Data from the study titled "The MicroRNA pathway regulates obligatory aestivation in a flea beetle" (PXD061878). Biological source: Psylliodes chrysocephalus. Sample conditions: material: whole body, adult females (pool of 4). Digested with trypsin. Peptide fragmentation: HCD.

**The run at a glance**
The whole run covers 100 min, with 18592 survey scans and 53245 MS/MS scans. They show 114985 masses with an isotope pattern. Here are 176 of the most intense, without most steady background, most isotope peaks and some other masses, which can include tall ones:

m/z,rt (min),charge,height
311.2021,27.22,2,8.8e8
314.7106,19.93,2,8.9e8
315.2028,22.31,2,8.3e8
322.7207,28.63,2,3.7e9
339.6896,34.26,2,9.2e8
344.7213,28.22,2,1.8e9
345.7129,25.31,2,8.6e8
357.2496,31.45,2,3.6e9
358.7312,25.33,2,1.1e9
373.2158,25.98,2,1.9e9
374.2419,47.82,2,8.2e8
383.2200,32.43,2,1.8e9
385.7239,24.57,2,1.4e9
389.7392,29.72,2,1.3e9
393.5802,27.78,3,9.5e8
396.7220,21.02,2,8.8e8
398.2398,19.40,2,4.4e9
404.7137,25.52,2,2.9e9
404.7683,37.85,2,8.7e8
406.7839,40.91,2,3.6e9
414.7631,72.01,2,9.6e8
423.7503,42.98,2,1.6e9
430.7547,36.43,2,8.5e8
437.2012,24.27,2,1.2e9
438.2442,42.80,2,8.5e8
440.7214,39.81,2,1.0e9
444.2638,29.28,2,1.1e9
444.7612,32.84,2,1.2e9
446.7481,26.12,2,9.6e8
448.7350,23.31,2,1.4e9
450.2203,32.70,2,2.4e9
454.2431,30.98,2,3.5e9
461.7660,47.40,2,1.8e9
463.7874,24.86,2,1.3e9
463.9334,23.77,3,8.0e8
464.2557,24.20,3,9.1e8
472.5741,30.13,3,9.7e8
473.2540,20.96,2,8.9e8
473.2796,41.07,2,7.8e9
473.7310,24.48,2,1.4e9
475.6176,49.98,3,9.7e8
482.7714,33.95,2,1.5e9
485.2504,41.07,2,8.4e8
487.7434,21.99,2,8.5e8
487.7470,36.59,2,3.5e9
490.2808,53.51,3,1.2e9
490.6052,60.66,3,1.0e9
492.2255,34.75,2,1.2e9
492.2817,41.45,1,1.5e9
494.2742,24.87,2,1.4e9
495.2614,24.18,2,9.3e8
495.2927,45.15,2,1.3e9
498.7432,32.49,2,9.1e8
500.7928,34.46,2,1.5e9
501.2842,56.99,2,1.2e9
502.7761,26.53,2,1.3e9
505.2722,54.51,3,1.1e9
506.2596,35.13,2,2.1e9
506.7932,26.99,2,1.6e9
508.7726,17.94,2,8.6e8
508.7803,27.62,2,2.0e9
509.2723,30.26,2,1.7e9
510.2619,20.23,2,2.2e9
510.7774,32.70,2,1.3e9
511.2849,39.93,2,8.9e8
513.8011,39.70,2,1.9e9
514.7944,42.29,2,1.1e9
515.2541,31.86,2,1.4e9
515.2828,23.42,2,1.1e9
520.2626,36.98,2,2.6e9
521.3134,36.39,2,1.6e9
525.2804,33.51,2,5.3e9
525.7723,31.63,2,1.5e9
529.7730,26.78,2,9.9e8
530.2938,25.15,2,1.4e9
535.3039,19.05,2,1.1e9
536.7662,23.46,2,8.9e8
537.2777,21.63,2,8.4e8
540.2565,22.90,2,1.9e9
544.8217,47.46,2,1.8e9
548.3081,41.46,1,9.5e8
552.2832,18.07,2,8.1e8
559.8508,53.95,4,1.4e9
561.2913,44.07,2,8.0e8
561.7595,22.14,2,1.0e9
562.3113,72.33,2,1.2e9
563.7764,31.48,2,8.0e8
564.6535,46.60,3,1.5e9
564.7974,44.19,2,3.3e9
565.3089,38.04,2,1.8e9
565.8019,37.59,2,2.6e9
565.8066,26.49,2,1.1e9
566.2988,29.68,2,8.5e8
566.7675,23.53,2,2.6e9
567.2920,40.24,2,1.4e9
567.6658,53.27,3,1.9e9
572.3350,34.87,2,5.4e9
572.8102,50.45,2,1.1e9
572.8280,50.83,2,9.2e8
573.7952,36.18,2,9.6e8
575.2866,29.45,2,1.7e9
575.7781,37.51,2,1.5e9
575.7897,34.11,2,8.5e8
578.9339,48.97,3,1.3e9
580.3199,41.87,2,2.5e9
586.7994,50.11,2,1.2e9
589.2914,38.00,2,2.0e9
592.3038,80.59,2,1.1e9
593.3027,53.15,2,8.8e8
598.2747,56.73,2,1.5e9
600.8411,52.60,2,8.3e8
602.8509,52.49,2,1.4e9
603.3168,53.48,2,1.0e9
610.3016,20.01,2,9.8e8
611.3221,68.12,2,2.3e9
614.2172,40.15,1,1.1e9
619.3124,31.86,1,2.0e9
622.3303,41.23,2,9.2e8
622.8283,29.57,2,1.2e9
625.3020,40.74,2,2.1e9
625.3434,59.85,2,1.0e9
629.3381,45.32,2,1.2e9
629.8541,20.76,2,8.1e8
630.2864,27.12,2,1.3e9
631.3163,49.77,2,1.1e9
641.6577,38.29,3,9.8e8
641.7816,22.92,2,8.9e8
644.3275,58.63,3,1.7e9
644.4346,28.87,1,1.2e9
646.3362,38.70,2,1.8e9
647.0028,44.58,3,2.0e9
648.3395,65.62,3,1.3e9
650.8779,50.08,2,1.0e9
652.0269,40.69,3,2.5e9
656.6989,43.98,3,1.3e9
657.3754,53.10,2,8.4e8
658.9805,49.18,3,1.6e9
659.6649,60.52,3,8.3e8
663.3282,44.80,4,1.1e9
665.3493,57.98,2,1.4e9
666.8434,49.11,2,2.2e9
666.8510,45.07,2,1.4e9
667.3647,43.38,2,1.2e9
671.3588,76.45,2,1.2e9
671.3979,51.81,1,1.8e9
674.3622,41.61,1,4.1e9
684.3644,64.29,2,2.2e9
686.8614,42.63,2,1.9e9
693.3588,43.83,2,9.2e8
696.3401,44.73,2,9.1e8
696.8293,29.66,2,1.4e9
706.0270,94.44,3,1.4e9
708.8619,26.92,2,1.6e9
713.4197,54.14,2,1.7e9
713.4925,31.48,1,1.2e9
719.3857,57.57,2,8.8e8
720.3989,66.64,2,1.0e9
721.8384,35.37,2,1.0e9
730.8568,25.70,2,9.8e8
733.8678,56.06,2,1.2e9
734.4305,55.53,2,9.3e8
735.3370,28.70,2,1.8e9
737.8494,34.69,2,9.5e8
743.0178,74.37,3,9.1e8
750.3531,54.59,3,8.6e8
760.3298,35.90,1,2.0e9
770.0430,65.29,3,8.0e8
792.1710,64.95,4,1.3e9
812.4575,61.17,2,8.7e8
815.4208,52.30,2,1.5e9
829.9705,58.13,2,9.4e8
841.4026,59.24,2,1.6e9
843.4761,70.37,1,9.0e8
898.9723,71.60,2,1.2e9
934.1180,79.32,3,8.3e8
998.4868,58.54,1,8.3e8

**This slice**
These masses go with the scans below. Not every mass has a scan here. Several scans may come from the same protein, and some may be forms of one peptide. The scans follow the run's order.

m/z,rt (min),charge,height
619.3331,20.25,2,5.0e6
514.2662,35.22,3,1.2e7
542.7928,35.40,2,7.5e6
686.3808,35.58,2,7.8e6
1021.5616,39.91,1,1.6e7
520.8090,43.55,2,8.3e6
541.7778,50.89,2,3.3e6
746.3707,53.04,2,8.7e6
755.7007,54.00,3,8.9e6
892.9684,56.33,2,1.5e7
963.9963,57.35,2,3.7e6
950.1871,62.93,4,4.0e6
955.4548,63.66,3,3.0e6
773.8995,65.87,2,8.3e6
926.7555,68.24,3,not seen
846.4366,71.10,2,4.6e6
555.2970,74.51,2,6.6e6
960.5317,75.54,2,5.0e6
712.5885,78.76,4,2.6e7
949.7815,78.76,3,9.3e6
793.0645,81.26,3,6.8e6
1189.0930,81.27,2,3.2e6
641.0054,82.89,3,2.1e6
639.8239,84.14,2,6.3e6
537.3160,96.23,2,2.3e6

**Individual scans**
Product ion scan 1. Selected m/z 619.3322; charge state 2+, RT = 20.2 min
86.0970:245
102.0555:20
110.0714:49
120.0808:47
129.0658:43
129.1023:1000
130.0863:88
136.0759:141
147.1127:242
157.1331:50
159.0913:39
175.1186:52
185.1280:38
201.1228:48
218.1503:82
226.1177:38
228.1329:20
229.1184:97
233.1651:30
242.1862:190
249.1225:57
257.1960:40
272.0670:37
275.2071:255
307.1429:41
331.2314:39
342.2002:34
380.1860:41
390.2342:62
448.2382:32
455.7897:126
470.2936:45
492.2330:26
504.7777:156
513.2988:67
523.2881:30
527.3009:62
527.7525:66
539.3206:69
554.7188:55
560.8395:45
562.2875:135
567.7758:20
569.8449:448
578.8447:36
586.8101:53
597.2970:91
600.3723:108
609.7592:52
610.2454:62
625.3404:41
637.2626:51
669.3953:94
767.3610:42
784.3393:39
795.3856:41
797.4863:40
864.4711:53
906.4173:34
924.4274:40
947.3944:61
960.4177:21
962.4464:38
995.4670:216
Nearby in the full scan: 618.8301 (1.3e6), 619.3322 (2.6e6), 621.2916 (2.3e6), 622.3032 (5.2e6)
What each peak is: 147.1127 [y1]; 218.1503 [y2]; 331.2314 [y3]; 795.3856 [y7]; 924.4274 [y8]; 995.4670 [y9]; 562.2875 [y10²⁺]; 242.1862 [b2]; 906.4173 [b8]; 129.1023 [y1-H2O]; 130.0863 [y1-NH3]; 201.1228 [y2-NH3]; 86.0970 [immonium L/I]; 102.0555 [immonium E]; 136.0759 [immonium Y]
Ranking: {"LKAEYDADIAK picked at isotope +1": "99%"}
From: threonine--tRNA ligase (PSYICH_LOCUS6864, A0A9P0CRA3)

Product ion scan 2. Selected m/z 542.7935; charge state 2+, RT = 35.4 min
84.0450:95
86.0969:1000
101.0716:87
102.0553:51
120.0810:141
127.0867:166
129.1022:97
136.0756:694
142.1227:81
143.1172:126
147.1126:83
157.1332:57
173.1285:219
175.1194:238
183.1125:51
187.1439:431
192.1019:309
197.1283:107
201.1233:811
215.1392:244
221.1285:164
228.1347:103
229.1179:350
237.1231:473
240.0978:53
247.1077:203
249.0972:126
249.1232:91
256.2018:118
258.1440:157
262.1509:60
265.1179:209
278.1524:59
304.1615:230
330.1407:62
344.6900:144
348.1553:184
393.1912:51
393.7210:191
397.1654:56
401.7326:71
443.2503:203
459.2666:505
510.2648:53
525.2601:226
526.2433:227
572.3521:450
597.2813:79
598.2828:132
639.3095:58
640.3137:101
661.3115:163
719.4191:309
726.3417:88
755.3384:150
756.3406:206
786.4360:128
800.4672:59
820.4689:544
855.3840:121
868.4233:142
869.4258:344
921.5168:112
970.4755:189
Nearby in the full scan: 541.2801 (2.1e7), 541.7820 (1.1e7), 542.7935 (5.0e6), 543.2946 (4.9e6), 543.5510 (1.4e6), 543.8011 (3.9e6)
What each peak is: 175.1194 [y1]; 459.2666 [y4]; 572.3521 [y5]; 719.4191 [y6]; 820.4689 [y7]; 921.5168 [y8]; 265.1179 [b2]; 401.7326 [y7-H2O²⁺]; 247.1077 [b2-H2O]; 348.1553 [b3-H2O]; 237.1231 [a2]; 84.0450 [immonium Q-NH3]; 86.0969 [immonium L/I]; 101.0716 [immonium Q]; 120.0810 [immonium F]; 136.0756 [immonium Y]
Ranking: {"YTTFLGQVR": "99%"}
From: HotDog ACOT-type domain-containing protein (PSYICH_LOCUS775, A0A9P0G5K2)

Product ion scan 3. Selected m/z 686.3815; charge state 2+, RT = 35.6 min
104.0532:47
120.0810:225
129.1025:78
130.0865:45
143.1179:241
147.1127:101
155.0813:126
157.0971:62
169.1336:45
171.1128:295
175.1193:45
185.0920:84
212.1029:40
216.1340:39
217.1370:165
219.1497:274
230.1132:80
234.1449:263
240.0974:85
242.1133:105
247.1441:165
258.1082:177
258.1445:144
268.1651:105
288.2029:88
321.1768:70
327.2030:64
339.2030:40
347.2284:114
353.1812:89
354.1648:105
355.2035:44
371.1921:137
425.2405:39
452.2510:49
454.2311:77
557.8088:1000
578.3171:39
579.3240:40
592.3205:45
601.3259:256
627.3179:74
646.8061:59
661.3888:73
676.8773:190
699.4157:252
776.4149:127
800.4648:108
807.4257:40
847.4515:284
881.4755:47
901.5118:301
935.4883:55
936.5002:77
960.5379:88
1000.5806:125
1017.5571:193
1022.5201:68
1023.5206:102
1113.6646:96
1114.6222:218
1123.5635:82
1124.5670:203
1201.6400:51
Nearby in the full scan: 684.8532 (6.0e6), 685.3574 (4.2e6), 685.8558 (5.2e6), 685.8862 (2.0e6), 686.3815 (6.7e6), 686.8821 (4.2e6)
What each peak is: 147.1127 [y1]; 234.1449 [y2]; 347.2284 [y3]; 661.3888 [y6]; 776.4149 [y7]; 847.4515 [y8]; 960.5379 [y9]; 1017.5571 [y10]; 557.8088 [y11²⁺]; 1201.6400 [y12]; 601.3259 [y12²⁺]; 171.1128 [b2]; 258.1445 [b3]; 129.1025 [y1-H2O]; 130.0865 [y1-NH3]; 216.1340 [y2-H2O]; 592.3205 [y12-H2O²⁺]; 143.1179 [a2]; 155.0813 [internal PG]; 157.0971 [internal SP-CO]; 185.0920 [internal SP]; 242.1133 [internal SPG]; 268.1651 [internal PGL]; 339.2030 [internal PGLA]; 454.2311 [internal PGLAD]
Ranking: {"GISPGLADNTVISK": "90%"}
From: threonine--tRNA ligase (PSYICH_LOCUS6864, A0A9P0CRA3)

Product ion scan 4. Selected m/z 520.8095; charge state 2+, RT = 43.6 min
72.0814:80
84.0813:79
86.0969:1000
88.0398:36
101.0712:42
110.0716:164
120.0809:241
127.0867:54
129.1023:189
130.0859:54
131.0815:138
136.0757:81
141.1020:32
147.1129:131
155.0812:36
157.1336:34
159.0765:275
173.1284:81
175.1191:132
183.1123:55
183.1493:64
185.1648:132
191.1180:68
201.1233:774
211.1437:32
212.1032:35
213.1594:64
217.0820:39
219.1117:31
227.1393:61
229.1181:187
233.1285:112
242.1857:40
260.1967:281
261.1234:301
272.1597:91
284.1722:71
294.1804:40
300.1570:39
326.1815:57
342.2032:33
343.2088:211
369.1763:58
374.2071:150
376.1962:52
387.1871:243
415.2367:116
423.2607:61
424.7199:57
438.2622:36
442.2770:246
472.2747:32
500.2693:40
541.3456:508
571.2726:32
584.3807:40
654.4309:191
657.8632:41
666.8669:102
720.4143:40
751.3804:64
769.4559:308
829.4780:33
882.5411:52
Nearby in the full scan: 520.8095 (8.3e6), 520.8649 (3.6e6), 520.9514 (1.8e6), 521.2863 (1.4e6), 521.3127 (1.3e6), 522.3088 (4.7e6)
What each peak is: 175.1191 [y1]; 343.2088 [y3]; 442.2770 [y4]; 541.3456 [y5]; 654.4309 [y6]; 769.4559 [y7]; 882.5411 [y8]; 159.0765 [b2]; 272.1597 [b3]; 387.1871 [b4]; 500.2693 [b5]; 326.1815 [y3-NH3]; 369.1763 [b4-H2O]; 131.0815 [a2]; 472.2747 [a5]; 185.1648 [internal IV-CO]; 201.1233 [internal LD-CO]; 213.1594 [internal IV]; 229.1181 [internal LD]; 300.1570 [internal ALD]; 342.2032 [internal LDI]; 72.0814 [immonium V]; 86.0969 [immonium L/I]; 88.0398 [immonium D]
Ranking: {"SALDIVVPAR": "99%"}
From: Deoxyuridine 5'-triphosphate nucleotidohydrolase (PSYICH_LOCUS2529, A0A9P0CHE8)

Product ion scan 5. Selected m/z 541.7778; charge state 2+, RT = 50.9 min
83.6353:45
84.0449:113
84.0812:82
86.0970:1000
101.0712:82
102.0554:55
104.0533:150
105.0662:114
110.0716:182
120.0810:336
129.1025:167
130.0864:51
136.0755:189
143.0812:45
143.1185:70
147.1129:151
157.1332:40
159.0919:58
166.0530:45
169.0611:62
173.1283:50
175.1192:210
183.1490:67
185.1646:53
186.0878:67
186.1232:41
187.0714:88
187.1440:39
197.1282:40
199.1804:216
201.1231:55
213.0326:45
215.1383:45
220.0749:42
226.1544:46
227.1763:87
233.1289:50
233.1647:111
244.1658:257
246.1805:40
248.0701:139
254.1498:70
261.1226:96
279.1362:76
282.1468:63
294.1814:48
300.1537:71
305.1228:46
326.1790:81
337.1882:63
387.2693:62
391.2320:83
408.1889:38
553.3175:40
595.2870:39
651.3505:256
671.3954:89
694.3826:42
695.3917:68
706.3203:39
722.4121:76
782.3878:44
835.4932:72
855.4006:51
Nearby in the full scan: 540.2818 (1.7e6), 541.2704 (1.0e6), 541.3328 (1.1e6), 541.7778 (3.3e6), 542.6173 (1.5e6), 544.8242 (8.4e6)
What each peak is: 147.1129 [y1]; 244.1658 [y2]; 391.2320 [y3]; 651.3505 [y5]; 326.1790 [y5²⁺]; 782.3878 [y6]; 187.0714 [b2]; 300.1537 [b3]; 129.1025 [y1-H2O]; 130.0864 [y1-NH3]; 226.1544 [y2-H2O]; 169.0611 [b2-H2O]; 282.1468 [b3-H2O]; 102.0554 [a1]; 233.1289 [internal PY-CO]; 261.1226 [internal PY]; 408.1889 [internal PYF]; 84.0449 [immonium E-H2O]; 84.0812 [immonium K-NH3]; 86.0970 [immonium L/I]; 104.0533 [immonium M]; 120.0810 [immonium F]; 136.0755 [immonium Y]
Ranking: {"EGLMPYFPK picked at isotope +1": "75%"}
From: Importin N-terminal domain-containing protein (PSYICH_LOCUS9995, A0A9P0GE21), if the peptide is right

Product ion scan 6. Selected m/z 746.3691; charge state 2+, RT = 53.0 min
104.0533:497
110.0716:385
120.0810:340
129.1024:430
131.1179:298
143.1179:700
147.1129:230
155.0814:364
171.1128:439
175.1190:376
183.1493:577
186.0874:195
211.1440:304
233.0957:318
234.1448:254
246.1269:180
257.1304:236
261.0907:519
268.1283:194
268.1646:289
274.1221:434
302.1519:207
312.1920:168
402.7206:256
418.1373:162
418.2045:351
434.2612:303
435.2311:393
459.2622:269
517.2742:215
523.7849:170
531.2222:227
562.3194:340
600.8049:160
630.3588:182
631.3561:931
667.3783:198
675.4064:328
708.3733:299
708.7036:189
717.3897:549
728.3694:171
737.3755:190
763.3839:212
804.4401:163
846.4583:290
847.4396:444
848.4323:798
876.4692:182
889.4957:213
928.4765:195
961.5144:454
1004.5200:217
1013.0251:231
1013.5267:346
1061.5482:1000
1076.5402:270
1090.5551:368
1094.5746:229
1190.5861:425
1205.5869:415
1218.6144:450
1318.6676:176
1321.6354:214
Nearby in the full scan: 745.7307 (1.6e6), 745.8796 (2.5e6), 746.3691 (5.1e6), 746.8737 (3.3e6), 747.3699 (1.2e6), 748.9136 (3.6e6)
What each peak is: 175.1190 [y1]; 418.2045 [y3]; 517.2742 [y4]; 630.3588 [y5]; 717.3897 [y6]; 848.4323 [y7]; 961.5144 [y8]; 1090.5551 [y9]; 1218.6144 [y10]; 274.1221 [b2]; 531.2222 [b4]; 600.8049 [y10-H2O²⁺]; 246.1269 [a2]; 418.1373 [internal C(+57.02)QE]; 104.0533 [immonium M]
Ranking: {"LC(+57.02)QELMSLVNER": "99%"}
From: Protein kinase C and casein kinase substrate in neurons protein 1 (PSYICH_LOCUS11676, A0A9P0D618)

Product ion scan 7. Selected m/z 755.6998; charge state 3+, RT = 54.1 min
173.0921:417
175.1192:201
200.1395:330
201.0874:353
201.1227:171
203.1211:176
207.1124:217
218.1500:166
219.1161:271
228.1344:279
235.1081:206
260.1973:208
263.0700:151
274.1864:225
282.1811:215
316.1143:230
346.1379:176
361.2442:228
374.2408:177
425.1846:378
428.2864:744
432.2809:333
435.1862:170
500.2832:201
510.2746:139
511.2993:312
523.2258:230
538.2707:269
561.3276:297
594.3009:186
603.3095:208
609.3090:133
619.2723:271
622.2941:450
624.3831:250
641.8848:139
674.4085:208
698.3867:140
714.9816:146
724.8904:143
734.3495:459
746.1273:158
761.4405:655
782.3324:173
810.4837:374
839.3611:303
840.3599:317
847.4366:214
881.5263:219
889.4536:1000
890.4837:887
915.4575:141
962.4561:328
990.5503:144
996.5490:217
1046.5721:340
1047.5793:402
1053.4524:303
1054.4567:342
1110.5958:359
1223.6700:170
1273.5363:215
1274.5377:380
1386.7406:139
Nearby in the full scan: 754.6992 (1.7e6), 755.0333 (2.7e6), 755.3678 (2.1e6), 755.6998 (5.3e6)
What each peak is: -
Ranking: none found

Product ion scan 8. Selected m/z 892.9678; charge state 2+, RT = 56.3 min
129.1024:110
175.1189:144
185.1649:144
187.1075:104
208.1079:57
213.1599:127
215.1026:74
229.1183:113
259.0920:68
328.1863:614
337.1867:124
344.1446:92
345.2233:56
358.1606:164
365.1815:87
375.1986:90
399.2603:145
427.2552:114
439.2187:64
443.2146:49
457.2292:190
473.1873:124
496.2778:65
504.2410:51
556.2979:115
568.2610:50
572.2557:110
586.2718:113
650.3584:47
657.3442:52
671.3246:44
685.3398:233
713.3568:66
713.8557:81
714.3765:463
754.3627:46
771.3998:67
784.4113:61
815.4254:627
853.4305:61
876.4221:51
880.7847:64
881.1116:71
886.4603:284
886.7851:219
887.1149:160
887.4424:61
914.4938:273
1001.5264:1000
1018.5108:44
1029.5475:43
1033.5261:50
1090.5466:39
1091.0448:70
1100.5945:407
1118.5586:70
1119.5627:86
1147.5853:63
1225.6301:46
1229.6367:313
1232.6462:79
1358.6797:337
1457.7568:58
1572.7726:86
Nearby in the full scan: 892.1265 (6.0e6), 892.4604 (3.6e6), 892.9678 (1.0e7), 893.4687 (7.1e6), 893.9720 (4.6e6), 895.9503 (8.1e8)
What each peak is: 175.1189 [y1]; 375.1986 [y3]; 504.2410 [y4]; 714.3765 [y6]; 815.4254 [y7]; 914.4938 [y8]; 1001.5264 [y9]; 1100.5945 [y10]; 1229.6367 [y11]; 1358.6797 [y12]; 1457.7568 [y13]; 1572.7726 [y14]; 213.1599 [b2]; 328.1863 [b3]; 427.2552 [b4]; 556.2979 [b5]; 685.3398 [b6]; 784.4113 [b7]; 671.3246 [y12-NH3²⁺]; 853.4305 [b8-H2O]; 185.1649 [a2]; 399.2603 [a4]; 657.3442 [a6]; 187.1075 [internal VS]; 215.1026 [internal DV]; 229.1183 [internal LD]; 259.0920 [internal EE]; 344.1446 [internal DVE]; 358.1606 [internal VEE]; 443.2146 [internal IEAE]; 457.2292 [internal LDVE]; 473.1873 [internal DVEE]
Ranking: {"VLDVEEVSVTPIEAER": "99%"}
From: Proteasome subunit beta (PSYICH_LOCUS5564, A0A9P0CUK0)

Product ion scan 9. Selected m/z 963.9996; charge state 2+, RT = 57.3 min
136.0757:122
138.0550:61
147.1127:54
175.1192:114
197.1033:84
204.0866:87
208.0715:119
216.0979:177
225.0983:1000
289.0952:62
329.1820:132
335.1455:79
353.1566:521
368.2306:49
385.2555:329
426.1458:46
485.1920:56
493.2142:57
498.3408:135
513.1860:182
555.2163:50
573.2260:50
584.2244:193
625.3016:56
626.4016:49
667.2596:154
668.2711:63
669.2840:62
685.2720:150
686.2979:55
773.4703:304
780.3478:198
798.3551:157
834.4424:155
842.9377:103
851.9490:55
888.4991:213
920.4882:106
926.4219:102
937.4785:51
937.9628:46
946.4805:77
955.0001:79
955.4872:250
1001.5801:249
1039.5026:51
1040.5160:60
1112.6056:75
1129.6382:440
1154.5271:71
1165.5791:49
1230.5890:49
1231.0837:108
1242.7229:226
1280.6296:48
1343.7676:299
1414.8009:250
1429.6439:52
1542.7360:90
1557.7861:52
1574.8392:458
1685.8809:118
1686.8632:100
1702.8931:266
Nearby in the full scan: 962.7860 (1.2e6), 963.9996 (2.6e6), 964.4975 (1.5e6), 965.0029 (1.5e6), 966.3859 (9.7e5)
What each peak is: 175.1192 [y1]; 385.2555 [y3]; 498.3408 [y4]; 626.4016 [y5]; 773.4703 [y6]; 888.4991 [y7]; 1001.5801 [y8]; 1129.6382 [y9]; 1242.7229 [y10]; 1343.7676 [y11]; 1414.8009 [y12]; 1574.8392 [y13]; 1702.8931 [y14]; 851.9490 [y14²⁺]; 920.4882 [y15²⁺]; 225.0983 [b2]; 353.1566 [b3]; 513.1860 [b4]; 584.2244 [b5]; 685.2720 [b6]; 798.3551 [b7]; 926.4219 [b8]; 1039.5026 [b9]; 1154.5271 [b10]; 1429.6439 [b12]; 1542.7360 [b13]; 368.2306 [y3-NH3]; 1112.6056 [y9-NH3]; 1685.8809 [y14-NH3]; 842.9377 [y14-H2O²⁺]; 335.1455 [b3-H2O]; 667.2596 [b6-H2O]; 780.3478 [b7-H2O]; 197.1033 [a2]; 485.1920 [a4]; 955.0001 [precursor-H2O²⁺]; 955.4872 [precursor-NH3²⁺]; 289.0952 [internal QC(+57.02)]
Ranking: {"SHQC(+57.02)ATIQLDFQLPIR": "99%"}
From: threonine--tRNA ligase (PSYICH_LOCUS6864, A0A9P0CRA3)

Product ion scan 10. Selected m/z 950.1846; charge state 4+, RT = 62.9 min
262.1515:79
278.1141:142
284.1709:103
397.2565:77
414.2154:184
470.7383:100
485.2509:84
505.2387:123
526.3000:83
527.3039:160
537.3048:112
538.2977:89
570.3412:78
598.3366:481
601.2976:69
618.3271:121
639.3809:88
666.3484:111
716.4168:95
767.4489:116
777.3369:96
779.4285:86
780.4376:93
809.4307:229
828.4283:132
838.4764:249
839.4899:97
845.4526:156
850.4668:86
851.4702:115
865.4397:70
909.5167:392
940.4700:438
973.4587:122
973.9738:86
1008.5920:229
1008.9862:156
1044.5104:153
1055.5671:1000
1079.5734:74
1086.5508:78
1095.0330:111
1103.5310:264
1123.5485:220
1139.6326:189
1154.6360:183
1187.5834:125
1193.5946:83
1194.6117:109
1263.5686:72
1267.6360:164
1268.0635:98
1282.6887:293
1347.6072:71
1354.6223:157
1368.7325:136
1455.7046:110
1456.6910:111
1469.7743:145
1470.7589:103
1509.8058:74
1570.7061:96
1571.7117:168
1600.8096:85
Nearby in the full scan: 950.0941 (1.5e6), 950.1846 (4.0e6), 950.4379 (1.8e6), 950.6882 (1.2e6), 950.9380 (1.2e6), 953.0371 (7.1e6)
What each peak is: 284.1709 [y2]; 397.2565 [y3]; 526.3000 [y4]; 639.3809 [y5]; 767.4489 [y6]; 838.4764 [y7]; 909.5167 [y8]; 1008.5920 [y9]; 1139.6326 [y10]; 1368.7325 [y12]; 1469.7743 [y13]; 1600.8096 [y14]; 865.4397 [y15²⁺]; 973.4587 [y17²⁺]; 1008.9862 [y18²⁺]; 1044.5104 [y19²⁺]; 1095.0330 [y20²⁺]; 1123.5485 [y21²⁺]; 1187.5834 [y23²⁺]; 1347.6072 [y25²⁺]; 414.2154 [b3]; 527.3039 [b4]; 598.3366 [b5]; 809.4307 [b7]; 940.4700 [b8]; 470.7383 [b8²⁺]; 1103.5310 [b9]; 1263.5686 [b10]; 570.3412 [a5]; 485.2509 [internal HYLA]
Ranking: {"IHYLAPNMYC(+57.02)C(+57.02)GAGTAADTEMTTQMVAAQLELHK picked at isotope +1": "99%"}
From: Proteasome subunit beta (PSYICH_LOCUS5564, A0A9P0CUK0)

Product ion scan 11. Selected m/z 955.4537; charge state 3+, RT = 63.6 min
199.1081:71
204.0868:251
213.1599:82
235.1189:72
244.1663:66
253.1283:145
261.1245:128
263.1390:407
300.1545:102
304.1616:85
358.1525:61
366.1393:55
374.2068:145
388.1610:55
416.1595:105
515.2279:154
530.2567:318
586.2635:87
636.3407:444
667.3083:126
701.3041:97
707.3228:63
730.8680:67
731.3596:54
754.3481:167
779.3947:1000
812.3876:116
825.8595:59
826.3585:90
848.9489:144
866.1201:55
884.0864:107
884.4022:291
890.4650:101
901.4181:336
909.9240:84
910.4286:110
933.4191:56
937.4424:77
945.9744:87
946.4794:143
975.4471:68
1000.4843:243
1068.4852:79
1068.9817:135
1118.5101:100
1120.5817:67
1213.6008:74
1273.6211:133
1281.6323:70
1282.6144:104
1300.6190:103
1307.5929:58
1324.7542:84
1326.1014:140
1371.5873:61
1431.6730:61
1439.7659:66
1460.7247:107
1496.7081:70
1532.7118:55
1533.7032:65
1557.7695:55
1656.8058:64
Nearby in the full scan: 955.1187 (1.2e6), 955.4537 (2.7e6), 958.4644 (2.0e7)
What each peak is: 304.1616 [y2]; 530.2567 [y4]; 667.3083 [y5]; 754.3481 [y6]; 901.4181 [y7]; 1000.4843 [y8]; 1213.6008 [y10]; 1300.6190 [y11]; 1532.7118 [y13]; 909.9240 [y16²⁺]; 975.4471 [y17²⁺]; 1068.4852 [y18²⁺]; 213.1599 [b2]; 1431.6730 [b13]; 1282.6144 [y11-H2O]; 416.1595 [internal PTGC(+57.02)]; 515.2279 [internal PTGC(+57.02)V]; 701.3041 [internal PTGC(+57.02)VW]; 910.4286 [y16²⁺ iso1]; 1068.9817 [y18²⁺ iso1]; 1533.7032 [y13 iso1]
Ranking: {"VLPTGC(+57.02)VWMTNATMSNVVFSHPEER picked at isotope +2": "98%"}
From: HotDog ACOT-type domain-containing protein (PSYICH_LOCUS775, A0A9P0G5K2)

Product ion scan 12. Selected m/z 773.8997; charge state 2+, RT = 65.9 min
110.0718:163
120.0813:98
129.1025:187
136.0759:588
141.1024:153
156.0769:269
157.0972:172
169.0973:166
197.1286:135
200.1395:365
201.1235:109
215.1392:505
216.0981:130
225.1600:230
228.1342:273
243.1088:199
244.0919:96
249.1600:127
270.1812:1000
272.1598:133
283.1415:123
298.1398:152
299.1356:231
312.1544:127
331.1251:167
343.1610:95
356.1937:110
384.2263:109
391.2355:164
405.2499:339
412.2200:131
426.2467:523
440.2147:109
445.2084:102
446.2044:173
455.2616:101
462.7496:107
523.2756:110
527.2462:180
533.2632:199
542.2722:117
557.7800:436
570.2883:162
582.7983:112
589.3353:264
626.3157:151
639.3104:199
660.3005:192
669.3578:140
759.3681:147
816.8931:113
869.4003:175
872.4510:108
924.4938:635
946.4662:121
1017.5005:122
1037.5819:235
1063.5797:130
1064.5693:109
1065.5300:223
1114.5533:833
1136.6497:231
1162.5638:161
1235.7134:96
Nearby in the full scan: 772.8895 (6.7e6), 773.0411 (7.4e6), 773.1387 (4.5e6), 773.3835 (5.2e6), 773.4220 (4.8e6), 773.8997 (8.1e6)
What each peak is: 156.0769 [y1]; 243.1088 [y2]; 356.1937 [y3]; 455.2616 [y4]; 570.2883 [y5]; 669.3578 [y6]; 946.4662 [y8]; 1017.5005 [y9]; 1114.5533 [y10]; 557.7800 [y10²⁺]; 639.3104 [y11²⁺]; 157.0972 [b2]; 270.1812 [b3]; 129.1025 [a2]; 283.1415 [internal PAN]; 446.2044 [internal YPAN]; 660.3005 [internal PANYVD]; 110.0718 [immonium H]; 136.0759 [immonium Y]
Ranking: {"VGLYPANYVDVLSH": "99%"}
From: Protein kinase C and casein kinase substrate in neurons protein 1 (PSYICH_LOCUS11676, A0A9P0D618)

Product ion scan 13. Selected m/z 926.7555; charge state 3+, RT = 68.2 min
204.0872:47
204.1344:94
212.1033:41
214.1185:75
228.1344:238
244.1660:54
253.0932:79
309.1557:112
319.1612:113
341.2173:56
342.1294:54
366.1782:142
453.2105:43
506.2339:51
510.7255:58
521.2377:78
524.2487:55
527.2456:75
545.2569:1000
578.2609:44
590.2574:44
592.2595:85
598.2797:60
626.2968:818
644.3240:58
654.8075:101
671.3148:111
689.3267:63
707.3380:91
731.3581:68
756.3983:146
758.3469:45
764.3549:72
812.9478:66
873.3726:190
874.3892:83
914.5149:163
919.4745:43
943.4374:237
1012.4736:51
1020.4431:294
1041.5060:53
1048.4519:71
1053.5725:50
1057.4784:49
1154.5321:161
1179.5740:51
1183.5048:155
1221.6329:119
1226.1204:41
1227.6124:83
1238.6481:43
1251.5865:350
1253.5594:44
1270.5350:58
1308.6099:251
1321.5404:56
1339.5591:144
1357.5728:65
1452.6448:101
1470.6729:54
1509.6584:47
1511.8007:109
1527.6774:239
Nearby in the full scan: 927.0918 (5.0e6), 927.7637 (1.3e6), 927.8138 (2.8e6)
What each peak is: 204.1344 [y2]; 319.1612 [y3]; 545.2569 [y5]; 644.3240 [y6]; 731.3581 [y7]; 943.4374 [y9]; 1057.4784 [y10]; 1154.5321 [y11]; 1251.5865 [y12]; 626.2968 [y12²⁺]; 1308.6099 [y13]; 654.8075 [y13²⁺]; 253.0932 [b2]; 366.1782 [b3]; 453.2105 [b4]; 524.2487 [b5]; 671.3148 [b6]; 758.3469 [b7]; 873.3726 [b8]; 1020.4431 [b9]; 510.7255 [b9²⁺]; 1183.5048 [b10]; 592.2595 [b10²⁺]; 1270.5350 [b11]; 1357.5728 [b12]; 1527.6774 [b14]; 527.2456 [y5-H2O]; 506.2339 [b5-H2O]; 1339.5591 [b12-H2O]; 1452.6448 [b13-H2O]; 1509.6584 [b14-H2O]; 212.1033 [internal PN]; 309.1557 [internal PPN]; 342.1294 [internal PED]; 521.2377 [internal PPNPD]
Ranking: {"DHLSAFSDFYSSLGPPNPDSVPEDGK": "99%"}
From: Transcriptional activator protein Pur-alpha (PSYICH_LOCUS11901, A0A9P0D099)

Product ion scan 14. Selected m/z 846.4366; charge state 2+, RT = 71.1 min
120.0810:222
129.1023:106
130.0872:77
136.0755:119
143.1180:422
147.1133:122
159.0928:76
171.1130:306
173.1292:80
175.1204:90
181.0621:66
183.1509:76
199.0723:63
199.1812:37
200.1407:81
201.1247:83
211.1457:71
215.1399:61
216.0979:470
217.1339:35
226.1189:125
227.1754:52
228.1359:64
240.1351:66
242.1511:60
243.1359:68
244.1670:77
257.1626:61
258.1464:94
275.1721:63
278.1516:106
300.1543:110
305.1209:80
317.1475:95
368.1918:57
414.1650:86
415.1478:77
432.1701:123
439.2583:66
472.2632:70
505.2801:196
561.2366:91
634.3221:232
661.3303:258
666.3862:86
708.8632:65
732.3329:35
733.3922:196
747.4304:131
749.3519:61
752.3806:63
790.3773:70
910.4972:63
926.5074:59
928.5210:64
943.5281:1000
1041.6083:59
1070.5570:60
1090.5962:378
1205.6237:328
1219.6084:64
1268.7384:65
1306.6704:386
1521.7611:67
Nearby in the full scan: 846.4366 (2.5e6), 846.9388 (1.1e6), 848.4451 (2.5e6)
What each peak is: 147.1133 [y1]; 278.1516 [y2]; 505.2801 [y4]; 634.3221 [y5]; 733.3922 [y6]; 943.5281 [y8]; 472.2632 [y8²⁺]; 1090.5962 [y9]; 1205.6237 [y10]; 1306.6704 [y11]; 1521.7611 [y13]; 171.1130 [b2]; 258.1464 [b3]; 749.3519 [b7]; 129.1023 [y1-H2O]; 130.0872 [y1-NH3]; 926.5074 [y8-NH3]; 708.8632 [y12-H2O²⁺]; 752.3806 [y13-H2O²⁺]; 240.1351 [b3-H2O]; 368.1918 [b4-H2O]; 143.1180 [a2]; 173.1292 [internal IS-CO]; 183.1509 [internal PI-CO]; 200.1407 [internal NL-CO]; 201.1247 [internal IS]; 211.1457 [internal PI]; 216.0979 [internal SQ]; 228.1359 [internal NL]; 317.1475 [internal SQT]; 432.1701 [internal SQTD]; 439.2583 [internal PIVE]; 666.3862 [internal PIVENL]; 120.0810 [immonium F]
Ranking: {"GISQTDFPIVENLMK": "99%"}
From: threonine--tRNA ligase (PSYICH_LOCUS6864, A0A9P0CRA3)

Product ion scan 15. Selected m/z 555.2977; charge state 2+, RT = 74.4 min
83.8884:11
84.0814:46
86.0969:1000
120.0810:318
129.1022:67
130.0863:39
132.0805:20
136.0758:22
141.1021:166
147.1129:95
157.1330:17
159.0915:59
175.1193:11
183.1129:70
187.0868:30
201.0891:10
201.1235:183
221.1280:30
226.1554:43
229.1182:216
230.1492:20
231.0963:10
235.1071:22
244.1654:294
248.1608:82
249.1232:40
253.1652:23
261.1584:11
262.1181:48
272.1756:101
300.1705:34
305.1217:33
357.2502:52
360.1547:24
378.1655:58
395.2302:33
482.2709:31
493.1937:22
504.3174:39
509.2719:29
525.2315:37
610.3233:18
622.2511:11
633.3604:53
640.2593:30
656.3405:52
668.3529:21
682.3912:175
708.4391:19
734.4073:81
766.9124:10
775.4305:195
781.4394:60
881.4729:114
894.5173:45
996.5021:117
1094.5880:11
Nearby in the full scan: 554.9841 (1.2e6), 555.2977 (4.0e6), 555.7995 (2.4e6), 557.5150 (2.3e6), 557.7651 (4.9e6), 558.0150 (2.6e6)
What each peak is: 147.1129 [y1]; 244.1654 [y2]; 357.2502 [y3]; 504.3174 [y4]; 633.3604 [y5]; 734.4073 [y6]; 881.4729 [y7]; 996.5021 [y8]; 229.1182 [b2]; 129.1022 [y1-H2O]; 130.0863 [y1-NH3]; 226.1554 [y2-H2O]; 201.1235 [a2]; 221.1280 [internal FT-CO]; 231.0963 [internal TE]; 249.1232 [internal FT]; 261.1584 [internal FL]; 360.1547 [internal FTE-H2O]; 378.1655 [internal FTE]; 493.1937 [internal DFTE]; 525.2315 [internal FTEF]; 84.0814 [immonium K-NH3]; 86.0969 [immonium L/I]; 120.0810 [immonium F]
Ranking: {"IDFTEFLPK": "99%"}
From: HotDog ACOT-type domain-containing protein (PSYICH_LOCUS775, A0A9P0G5K2)
Apparently also in the isolation window: IWLRPDIIFNFTK, 3+, precursor 554.98. Ions: 248.1608 [y2]; 300.1705 [b2]; 395.2302 [y3]; 509.2719 [y4]; 656.3405 [y5]; 781.4394 [b6]; 894.5173 [b7]; 1094.5880 [y9]

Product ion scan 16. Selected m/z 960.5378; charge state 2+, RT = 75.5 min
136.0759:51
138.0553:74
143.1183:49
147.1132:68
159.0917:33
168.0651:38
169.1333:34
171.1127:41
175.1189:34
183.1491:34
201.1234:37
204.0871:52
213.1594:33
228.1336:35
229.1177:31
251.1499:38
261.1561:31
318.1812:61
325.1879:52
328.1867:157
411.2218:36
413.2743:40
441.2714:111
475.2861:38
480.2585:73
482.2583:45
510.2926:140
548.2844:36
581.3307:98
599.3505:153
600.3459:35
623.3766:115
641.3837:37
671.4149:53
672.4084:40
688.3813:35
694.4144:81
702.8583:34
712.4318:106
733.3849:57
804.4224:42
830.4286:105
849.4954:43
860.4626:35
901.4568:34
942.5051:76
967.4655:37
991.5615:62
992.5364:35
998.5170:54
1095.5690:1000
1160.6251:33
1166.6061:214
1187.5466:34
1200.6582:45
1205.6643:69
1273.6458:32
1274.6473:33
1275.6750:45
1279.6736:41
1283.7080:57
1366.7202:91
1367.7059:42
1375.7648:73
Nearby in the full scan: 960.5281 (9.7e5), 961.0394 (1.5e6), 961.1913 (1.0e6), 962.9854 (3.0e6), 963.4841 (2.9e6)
What each peak is: 147.1132 [y1]; 733.3849 [y6]; 830.4286 [y7]; 901.4568 [y8]; 998.5170 [y9]; 1095.5690 [y10]; 548.2844 [y10²⁺]; 1166.6061 [y11]; 1279.6736 [y12]; 1366.7202 [y13]; 229.1177 [b2]; 328.1867 [b3]; 441.2714 [b4]; 641.3837 [b6]; 623.3766 [b6-H2O]; 201.1234 [a2]; 413.2743 [a4]; 213.1594 [internal VL]
Ranking: {"LDVLLSLAPPAPQLESEK": "99%"}
From: Protein kinase domain-containing protein (PSYICH_LOCUS5228, A0A9P0CPD9)
Apparently also in the isolation window: KFGFPVGAATLADEVGIDVAAHIGPNLAK, 3+, precursor 960.19. Ions: 480.2585 [b4]; 599.3505 [y6]; 712.4318 [y7]; 849.4954 [y8]; 1205.6643 [y12]; 1275.6750 [b13]; 1375.7648 [y14]

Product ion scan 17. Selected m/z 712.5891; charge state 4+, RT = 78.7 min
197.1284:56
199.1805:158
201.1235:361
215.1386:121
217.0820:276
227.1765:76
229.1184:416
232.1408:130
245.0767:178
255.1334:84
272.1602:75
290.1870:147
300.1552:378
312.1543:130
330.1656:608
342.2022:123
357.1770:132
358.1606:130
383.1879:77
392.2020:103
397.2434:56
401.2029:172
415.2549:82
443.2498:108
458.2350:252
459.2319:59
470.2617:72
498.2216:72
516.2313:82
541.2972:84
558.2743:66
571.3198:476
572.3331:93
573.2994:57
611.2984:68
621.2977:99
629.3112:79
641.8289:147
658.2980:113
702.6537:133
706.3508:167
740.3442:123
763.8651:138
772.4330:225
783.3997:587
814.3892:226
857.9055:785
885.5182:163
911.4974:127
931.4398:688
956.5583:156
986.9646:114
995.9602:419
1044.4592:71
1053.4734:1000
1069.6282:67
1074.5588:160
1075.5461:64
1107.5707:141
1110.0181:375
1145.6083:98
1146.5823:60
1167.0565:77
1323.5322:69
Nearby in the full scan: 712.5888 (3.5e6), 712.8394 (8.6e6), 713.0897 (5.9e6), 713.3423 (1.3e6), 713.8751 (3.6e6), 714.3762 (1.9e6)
What each peak is: 232.1408 [y2]; 458.2350 [y4]; 571.3198 [y5]; 783.3997 [y7]; 392.2020 [y7²⁺]; 911.4974 [y8]; 1074.5588 [y9]; 573.2994 [y10²⁺]; 641.8289 [y11²⁺]; 706.3508 [y12²⁺]; 763.8651 [y13²⁺]; 814.3892 [y14²⁺]; 857.9055 [y15²⁺]; 931.4398 [y16²⁺]; 621.2977 [y16³⁺]; 995.9602 [y17²⁺]; 1053.4734 [y18²⁺]; 702.6537 [y18³⁺]; 1110.0181 [y19²⁺]; 740.3442 [y19³⁺]; 300.1552 [b3]; 401.2029 [b4]; 516.2313 [b5]; 629.3112 [b6]; 986.9646 [y17-H2O²⁺]; 1044.4592 [y18-H2O²⁺]; 383.1879 [b4-H2O]; 498.2216 [b5-H2O]; 611.2984 [b6-H2O]; 272.1602 [a3]; 197.1284 [internal LT-H2O]; 199.1805 [internal LL-CO]; 215.1386 [internal LT]; 217.0820 [internal TD]; 227.1765 [internal LL]; 245.0767 [internal DE]; 312.1543 [internal LTD-H2O]; 330.1656 [internal LTD]; 342.2022 [internal DLL]; 358.1606 [internal LDE]; 443.2498 [internal LTDL]
Ranking: {"DALTDLLDEFSTDEHAYKPDLPEGR": "99%"}
From: Transcriptional activator protein Pur-alpha (PSYICH_LOCUS11901, A0A9P0D099)
Apparently also in the isolation window: DIQLALGLDLQAR, 2+, precursor 713.41. Ions: 229.1184 [b2]; 357.1770 [b3]; 470.2617 [b4]; 541.2972 [b5]; 772.4330 [y7]; 885.5182 [y8]; 956.5583 [y9]

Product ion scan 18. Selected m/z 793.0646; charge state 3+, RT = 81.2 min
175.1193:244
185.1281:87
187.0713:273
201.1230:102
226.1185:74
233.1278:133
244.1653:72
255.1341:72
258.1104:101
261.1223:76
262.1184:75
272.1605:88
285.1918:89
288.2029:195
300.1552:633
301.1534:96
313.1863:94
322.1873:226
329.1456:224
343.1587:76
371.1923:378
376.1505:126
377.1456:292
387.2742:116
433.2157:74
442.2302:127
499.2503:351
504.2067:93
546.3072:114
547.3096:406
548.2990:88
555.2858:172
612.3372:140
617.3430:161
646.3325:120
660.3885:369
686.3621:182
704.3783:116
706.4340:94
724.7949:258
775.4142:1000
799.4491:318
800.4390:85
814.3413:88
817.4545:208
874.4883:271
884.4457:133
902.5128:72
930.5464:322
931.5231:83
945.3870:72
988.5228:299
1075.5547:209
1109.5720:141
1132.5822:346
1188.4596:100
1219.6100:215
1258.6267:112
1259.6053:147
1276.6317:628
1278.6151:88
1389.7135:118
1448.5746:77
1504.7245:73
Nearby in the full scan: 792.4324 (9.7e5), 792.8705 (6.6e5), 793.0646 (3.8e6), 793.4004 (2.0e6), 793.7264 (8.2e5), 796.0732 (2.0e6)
What each peak is: 175.1193 [y1]; 288.2029 [y2]; 387.2742 [y3]; 660.3885 [y5]; 775.4142 [y6]; 874.4883 [y7]; 988.5228 [y8]; 1075.5547 [y9]; 1132.5822 [y10]; 1219.6100 [y11]; 1276.6317 [y12]; 1389.7135 [y13]; 187.0713 [b2]; 300.1552 [b3]; 371.1923 [b4]; 442.2302 [b5]; 499.2503 [b6]; 612.3372 [b7]; 322.1873 [y5-NH3²⁺]; 1258.6267 [y12-H2O]; 1259.6053 [y12-NH3]; 686.3621 [y13-H2O²⁺]; 272.1605 [a3]; 185.1281 [internal AI]; 262.1184 [internal FN]; 301.1534 [internal SNV]; 313.1863 [internal IAAG]; 329.1456 [internal NVD]; 343.1587 [internal NDL]; 377.1456 [internal FND]
Ranking: {"DAIAAGIFNDLGSGSNVDIC(+57.02)VIR": "99%"}
From: Proteasome subunit beta (PSYICH_LOCUS5564, A0A9P0CUK0)

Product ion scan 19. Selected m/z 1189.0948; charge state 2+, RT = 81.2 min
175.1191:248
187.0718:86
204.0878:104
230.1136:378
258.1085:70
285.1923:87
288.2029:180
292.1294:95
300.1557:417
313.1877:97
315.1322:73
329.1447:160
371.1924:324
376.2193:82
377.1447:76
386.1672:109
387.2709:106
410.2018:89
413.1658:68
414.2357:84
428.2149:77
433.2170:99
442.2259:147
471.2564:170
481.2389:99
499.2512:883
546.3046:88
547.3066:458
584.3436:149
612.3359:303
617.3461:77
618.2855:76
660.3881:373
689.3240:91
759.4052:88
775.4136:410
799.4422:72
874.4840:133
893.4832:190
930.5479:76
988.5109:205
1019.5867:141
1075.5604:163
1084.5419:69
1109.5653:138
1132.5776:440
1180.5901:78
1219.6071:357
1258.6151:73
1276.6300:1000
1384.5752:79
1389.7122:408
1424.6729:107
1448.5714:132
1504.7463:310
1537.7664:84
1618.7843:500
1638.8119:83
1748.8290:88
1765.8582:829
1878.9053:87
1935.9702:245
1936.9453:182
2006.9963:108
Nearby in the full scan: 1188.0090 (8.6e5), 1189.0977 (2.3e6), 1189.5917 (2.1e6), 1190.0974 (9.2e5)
The same neutral mass as scan 18, in a different charge state and at about the same time. Shared peaks include scan 18's y5, y6, y7, y9, y10, y11, y12 and y13.
What each peak is: 175.1191 [y1]; 288.2029 [y2]; 387.2709 [y3]; 547.3066 [y4]; 660.3881 [y5]; 775.4136 [y6]; 874.4840 [y7]; 1075.5604 [y9]; 1132.5776 [y10]; 1219.6071 [y11]; 1276.6300 [y12]; 1389.7122 [y13]; 1504.7463 [y14]; 1618.7843 [y15]; 1765.8582 [y16]; 1935.9702 [y18]; 2006.9963 [y19]; 187.0718 [b2]; 300.1557 [b3]; 371.1924 [b4]; 442.2259 [b5]; 499.2512 [b6]; 612.3359 [b7]; 759.4052 [b8]; 1258.6151 [y12-H2O]; 1748.8290 [y16-NH3]; 481.2389 [b6-H2O]; 1084.5419 [b11-NH3]; 414.2357 [a5]; 471.2564 [a6]; 584.3436 [a7]; 1180.5901 [precursor-NH3²⁺]; 313.1877 [internal IAAG]; 329.1447 [internal NVD]; 377.1447 [internal FND]
Ranking: {"DAIAAGIFNDLGSGSNVDIC(+57.02)VIR": "99%"}
From: Proteasome subunit beta (PSYICH_LOCUS5564, A0A9P0CUK0)

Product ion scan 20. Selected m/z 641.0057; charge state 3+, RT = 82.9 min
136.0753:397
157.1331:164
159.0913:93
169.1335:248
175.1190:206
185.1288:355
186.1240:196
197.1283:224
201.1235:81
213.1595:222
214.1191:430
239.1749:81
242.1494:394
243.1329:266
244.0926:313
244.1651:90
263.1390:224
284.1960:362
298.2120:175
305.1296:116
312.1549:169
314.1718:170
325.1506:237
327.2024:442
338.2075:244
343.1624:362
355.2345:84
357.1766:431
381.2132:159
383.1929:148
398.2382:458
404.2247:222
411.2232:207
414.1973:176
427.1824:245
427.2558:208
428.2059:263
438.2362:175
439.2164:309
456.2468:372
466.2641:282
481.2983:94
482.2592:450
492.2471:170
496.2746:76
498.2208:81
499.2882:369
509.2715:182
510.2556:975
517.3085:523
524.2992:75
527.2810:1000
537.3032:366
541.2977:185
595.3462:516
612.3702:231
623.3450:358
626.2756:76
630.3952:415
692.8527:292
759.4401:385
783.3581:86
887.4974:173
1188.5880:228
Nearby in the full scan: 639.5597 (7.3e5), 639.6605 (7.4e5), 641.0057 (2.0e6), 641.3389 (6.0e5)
What each peak is: 175.1190 [y1]; 404.2247 [y3]; 517.3085 [y4]; 630.3952 [y5]; 759.4401 [y6]; 887.4974 [y7]; 1188.5880 [y10]; 692.8527 [y12²⁺]; 338.2075 [b3]; 466.2641 [b4]; 537.3032 [b5]; 197.1283 [a2]; 312.1549 [internal PVD]; 355.2345 [internal LLQ]; 383.1929 [internal APVD]; 427.1824 [internal PVDD]; 498.2208 [internal PVDDA]; 626.2756 [internal PVDDAQ]
Ranking: {"(-17.03)-QLLQAPVDDAQEILQTR": "99%"}
From: Protein transport protein SEC23 (PSYICH_LOCUS8254, A0A9P0CWT3)

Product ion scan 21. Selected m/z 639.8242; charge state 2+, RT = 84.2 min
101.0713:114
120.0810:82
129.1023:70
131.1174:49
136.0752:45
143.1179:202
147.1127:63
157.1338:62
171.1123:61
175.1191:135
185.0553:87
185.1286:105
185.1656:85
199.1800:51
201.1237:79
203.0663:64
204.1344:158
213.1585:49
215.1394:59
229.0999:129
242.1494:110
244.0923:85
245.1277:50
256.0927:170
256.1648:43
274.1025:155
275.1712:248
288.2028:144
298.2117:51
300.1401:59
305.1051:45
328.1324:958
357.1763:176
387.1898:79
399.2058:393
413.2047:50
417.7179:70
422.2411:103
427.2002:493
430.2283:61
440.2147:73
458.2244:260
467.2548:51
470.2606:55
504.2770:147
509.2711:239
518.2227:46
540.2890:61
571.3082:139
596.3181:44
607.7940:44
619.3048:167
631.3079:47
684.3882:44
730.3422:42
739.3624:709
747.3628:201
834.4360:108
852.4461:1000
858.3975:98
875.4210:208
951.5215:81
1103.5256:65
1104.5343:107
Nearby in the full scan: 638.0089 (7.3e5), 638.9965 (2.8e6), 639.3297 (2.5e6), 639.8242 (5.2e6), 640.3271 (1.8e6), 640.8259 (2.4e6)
What each peak is: 147.1127 [y1]; 204.1344 [y2]; 275.1712 [y3]; 422.2411 [y4]; 509.2711 [y5]; 739.3624 [y7]; 852.4461 [y8]; 951.5215 [y9]; 328.1324 [b3]; 427.2002 [b4]; 540.2890 [b5]; 129.1023 [y1-H2O]; 834.4360 [y8-H2O]; 417.7179 [y8-H2O²⁺]; 467.2548 [y9-H2O²⁺]; 229.0999 [a2]; 300.1401 [a3]; 399.2058 [a4]; 631.3079 [precursor-NH3²⁺]; 143.1179 [internal AV-CO]; 157.1338 [internal IA-CO]; 171.1123 [internal AV]; 185.1286 [internal IA]; 185.1656 [internal VL-CO]; 213.1585 [internal VL]; 215.1394 [internal LT]; 120.0810 [immonium F]
Ranking: {"C(+39.99)IAVLTESFAGK": "70%"}
From: threonine--tRNA ligase (PSYICH_LOCUS6864, A0A9P0CRA3), if the peptide is right

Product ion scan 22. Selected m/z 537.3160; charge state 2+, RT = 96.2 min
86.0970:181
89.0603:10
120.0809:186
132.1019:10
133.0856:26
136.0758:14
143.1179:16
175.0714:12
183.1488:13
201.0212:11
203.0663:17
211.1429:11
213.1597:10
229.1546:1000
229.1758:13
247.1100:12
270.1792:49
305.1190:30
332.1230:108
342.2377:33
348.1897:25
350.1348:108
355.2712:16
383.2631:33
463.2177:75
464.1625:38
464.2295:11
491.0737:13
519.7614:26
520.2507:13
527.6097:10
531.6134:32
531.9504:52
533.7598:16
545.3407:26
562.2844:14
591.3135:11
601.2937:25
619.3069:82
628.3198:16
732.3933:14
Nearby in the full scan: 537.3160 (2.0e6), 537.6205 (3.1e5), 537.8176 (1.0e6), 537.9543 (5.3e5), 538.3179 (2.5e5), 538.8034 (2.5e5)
What each peak is: 132.1019 [y1]; 229.1546 [y2]; 342.2377 [y3]; 203.0663 [b2]; 350.1348 [b3]; 463.2177 [b4]; 562.2844 [b5]; 619.3069 [b6]; 732.3933 [b7]; 211.1429 [y2-H2O]; 332.1230 [b3-H2O]; 601.2937 [b6-H2O]; 175.0714 [a2]; 591.3135 [a6]; 213.1597 [internal LV]; 270.1792 [internal LVG]; 348.1897 [internal SFL]; 383.2631 [internal LVGI]; 86.0970 [immonium L/I]; 120.0809 [immonium F]
Ranking: {"DSFLVGIIPL": "99%"}
From: HotDog ACOT-type domain-containing protein (PSYICH_LOCUS775, A0A9P0G5K2)

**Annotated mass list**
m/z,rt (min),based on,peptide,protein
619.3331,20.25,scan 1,LKAEYDADIAK picked at isotope +1,threonine--tRNA ligase (A0A9P0CRA3)
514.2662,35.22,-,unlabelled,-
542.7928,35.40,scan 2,YTTFLGQVR,HotDog ACOT-type domain-containing protein (A0A9P0G5K2)
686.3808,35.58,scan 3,GISPGLADNTVISK,threonine--tRNA ligase (A0A9P0CRA3)
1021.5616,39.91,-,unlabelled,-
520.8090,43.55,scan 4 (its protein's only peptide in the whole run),SALDIVVPAR,Deoxyuridine 5'-triphosphate nucleotidohydrolase (A0A9P0CHE8) (rests on one peptide)
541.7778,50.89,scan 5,EGLMPYFPK picked at isotope +1 (uncertain),"Importin N-terminal domain-containing protein (A0A9P0GE21), if the peptide is right"
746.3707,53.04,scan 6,LC(+57.02)QELMSLVNER,Protein kinase C and casein kinase substrate in neurons protein 1 (A0A9P0D618)
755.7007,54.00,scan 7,unlabelled,-
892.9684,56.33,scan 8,VLDVEEVSVTPIEAER,Proteasome subunit beta (A0A9P0CUK0)
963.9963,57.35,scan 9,SHQC(+57.02)ATIQLDFQLPIR,threonine--tRNA ligase (A0A9P0CRA3)
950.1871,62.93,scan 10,IHYLAPNMYC(+57.02)C(+57.02)GAGTAADTEMTTQMVAAQLELHK picked at isotope +1,Proteasome subunit beta (A0A9P0CUK0)
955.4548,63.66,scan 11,VLPTGC(+57.02)VWMTNATMSNVVFSHPEER picked at isotope +2,HotDog ACOT-type domain-containing protein (A0A9P0G5K2)
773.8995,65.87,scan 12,VGLYPANYVDVLSH,Protein kinase C and casein kinase substrate in neurons protein 1 (A0A9P0D618)
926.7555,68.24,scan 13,DHLSAFSDFYSSLGPPNPDSVPEDGK,Transcriptional activator protein Pur-alpha (A0A9P0D099)
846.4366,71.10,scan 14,GISQTDFPIVENLMK,threonine--tRNA ligase (A0A9P0CRA3)
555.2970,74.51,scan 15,IDFTEFLPK,HotDog ACOT-type domain-containing protein (A0A9P0G5K2)
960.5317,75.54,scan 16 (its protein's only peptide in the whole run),LDVLLSLAPPAPQLESEK,Protein kinase domain-containing protein (A0A9P0CPD9) (rests on one peptide)
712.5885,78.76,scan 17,DALTDLLDEFSTDEHAYKPDLPEGR,Transcriptional activator protein Pur-alpha (A0A9P0D099)
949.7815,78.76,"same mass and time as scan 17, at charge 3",DALTDLLDEFSTDEHAYKPDLPEGR,Transcriptional activator protein Pur-alpha (A0A9P0D099)
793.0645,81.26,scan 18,DAIAAGIFNDLGSGSNVDIC(+57.02)VIR,Proteasome subunit beta (A0A9P0CUK0)
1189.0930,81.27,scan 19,DAIAAGIFNDLGSGSNVDIC(+57.02)VIR,Proteasome subunit beta (A0A9P0CUK0)
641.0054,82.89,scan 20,(-17.03)-QLLQAPVDDAQEILQTR,Protein transport protein SEC23 (A0A9P0CWT3)
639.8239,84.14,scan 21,C(+39.99)IAVLTESFAGK (uncertain),"threonine--tRNA ligase (A0A9P0CRA3), if the peptide is right"
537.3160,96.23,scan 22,DSFLVGIIPL,HotDog ACOT-type domain-containing protein (A0A9P0G5K2)

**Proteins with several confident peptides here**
- Scans 1, 3, 9 and 14: 4 peptides of threonine--tRNA ligase (PSYICH_LOCUS6864, A0A9P0CRA3). These scans cover residues 53-63, 94-107, 179-193 and 541-556 of its 707 residues. Scan 21 may belong here too.
- Scans 2, 11, 15 and 22: 4 peptides of HotDog ACOT-type domain-containing protein (PSYICH_LOCUS775, A0A9P0G5K2). These scans cover residues 102-111, 121-129, 172-180 and 298-322 of its 453 residues.
- Scans 6 and 12: 2 peptides of Protein kinase C and casein kinase substrate in neurons protein 1 (PSYICH_LOCUS11676, A0A9P0D618). These scans cover residues 36-47 and 457-470 of its 470 residues.
- Scans 8, 10, 18 and 19: 3 peptides of Proteasome subunit beta (PSYICH_LOCUS5564, A0A9P0CUK0). These scans cover residues 73-106, 196-218 and 255-270 of its 274 residues.
- Scans 13 and 17: 2 peptides of Transcriptional activator protein Pur-alpha (PSYICH_LOCUS11901, A0A9P0D099). These scans cover residues 88-113 and 166-190 of its 280 residues.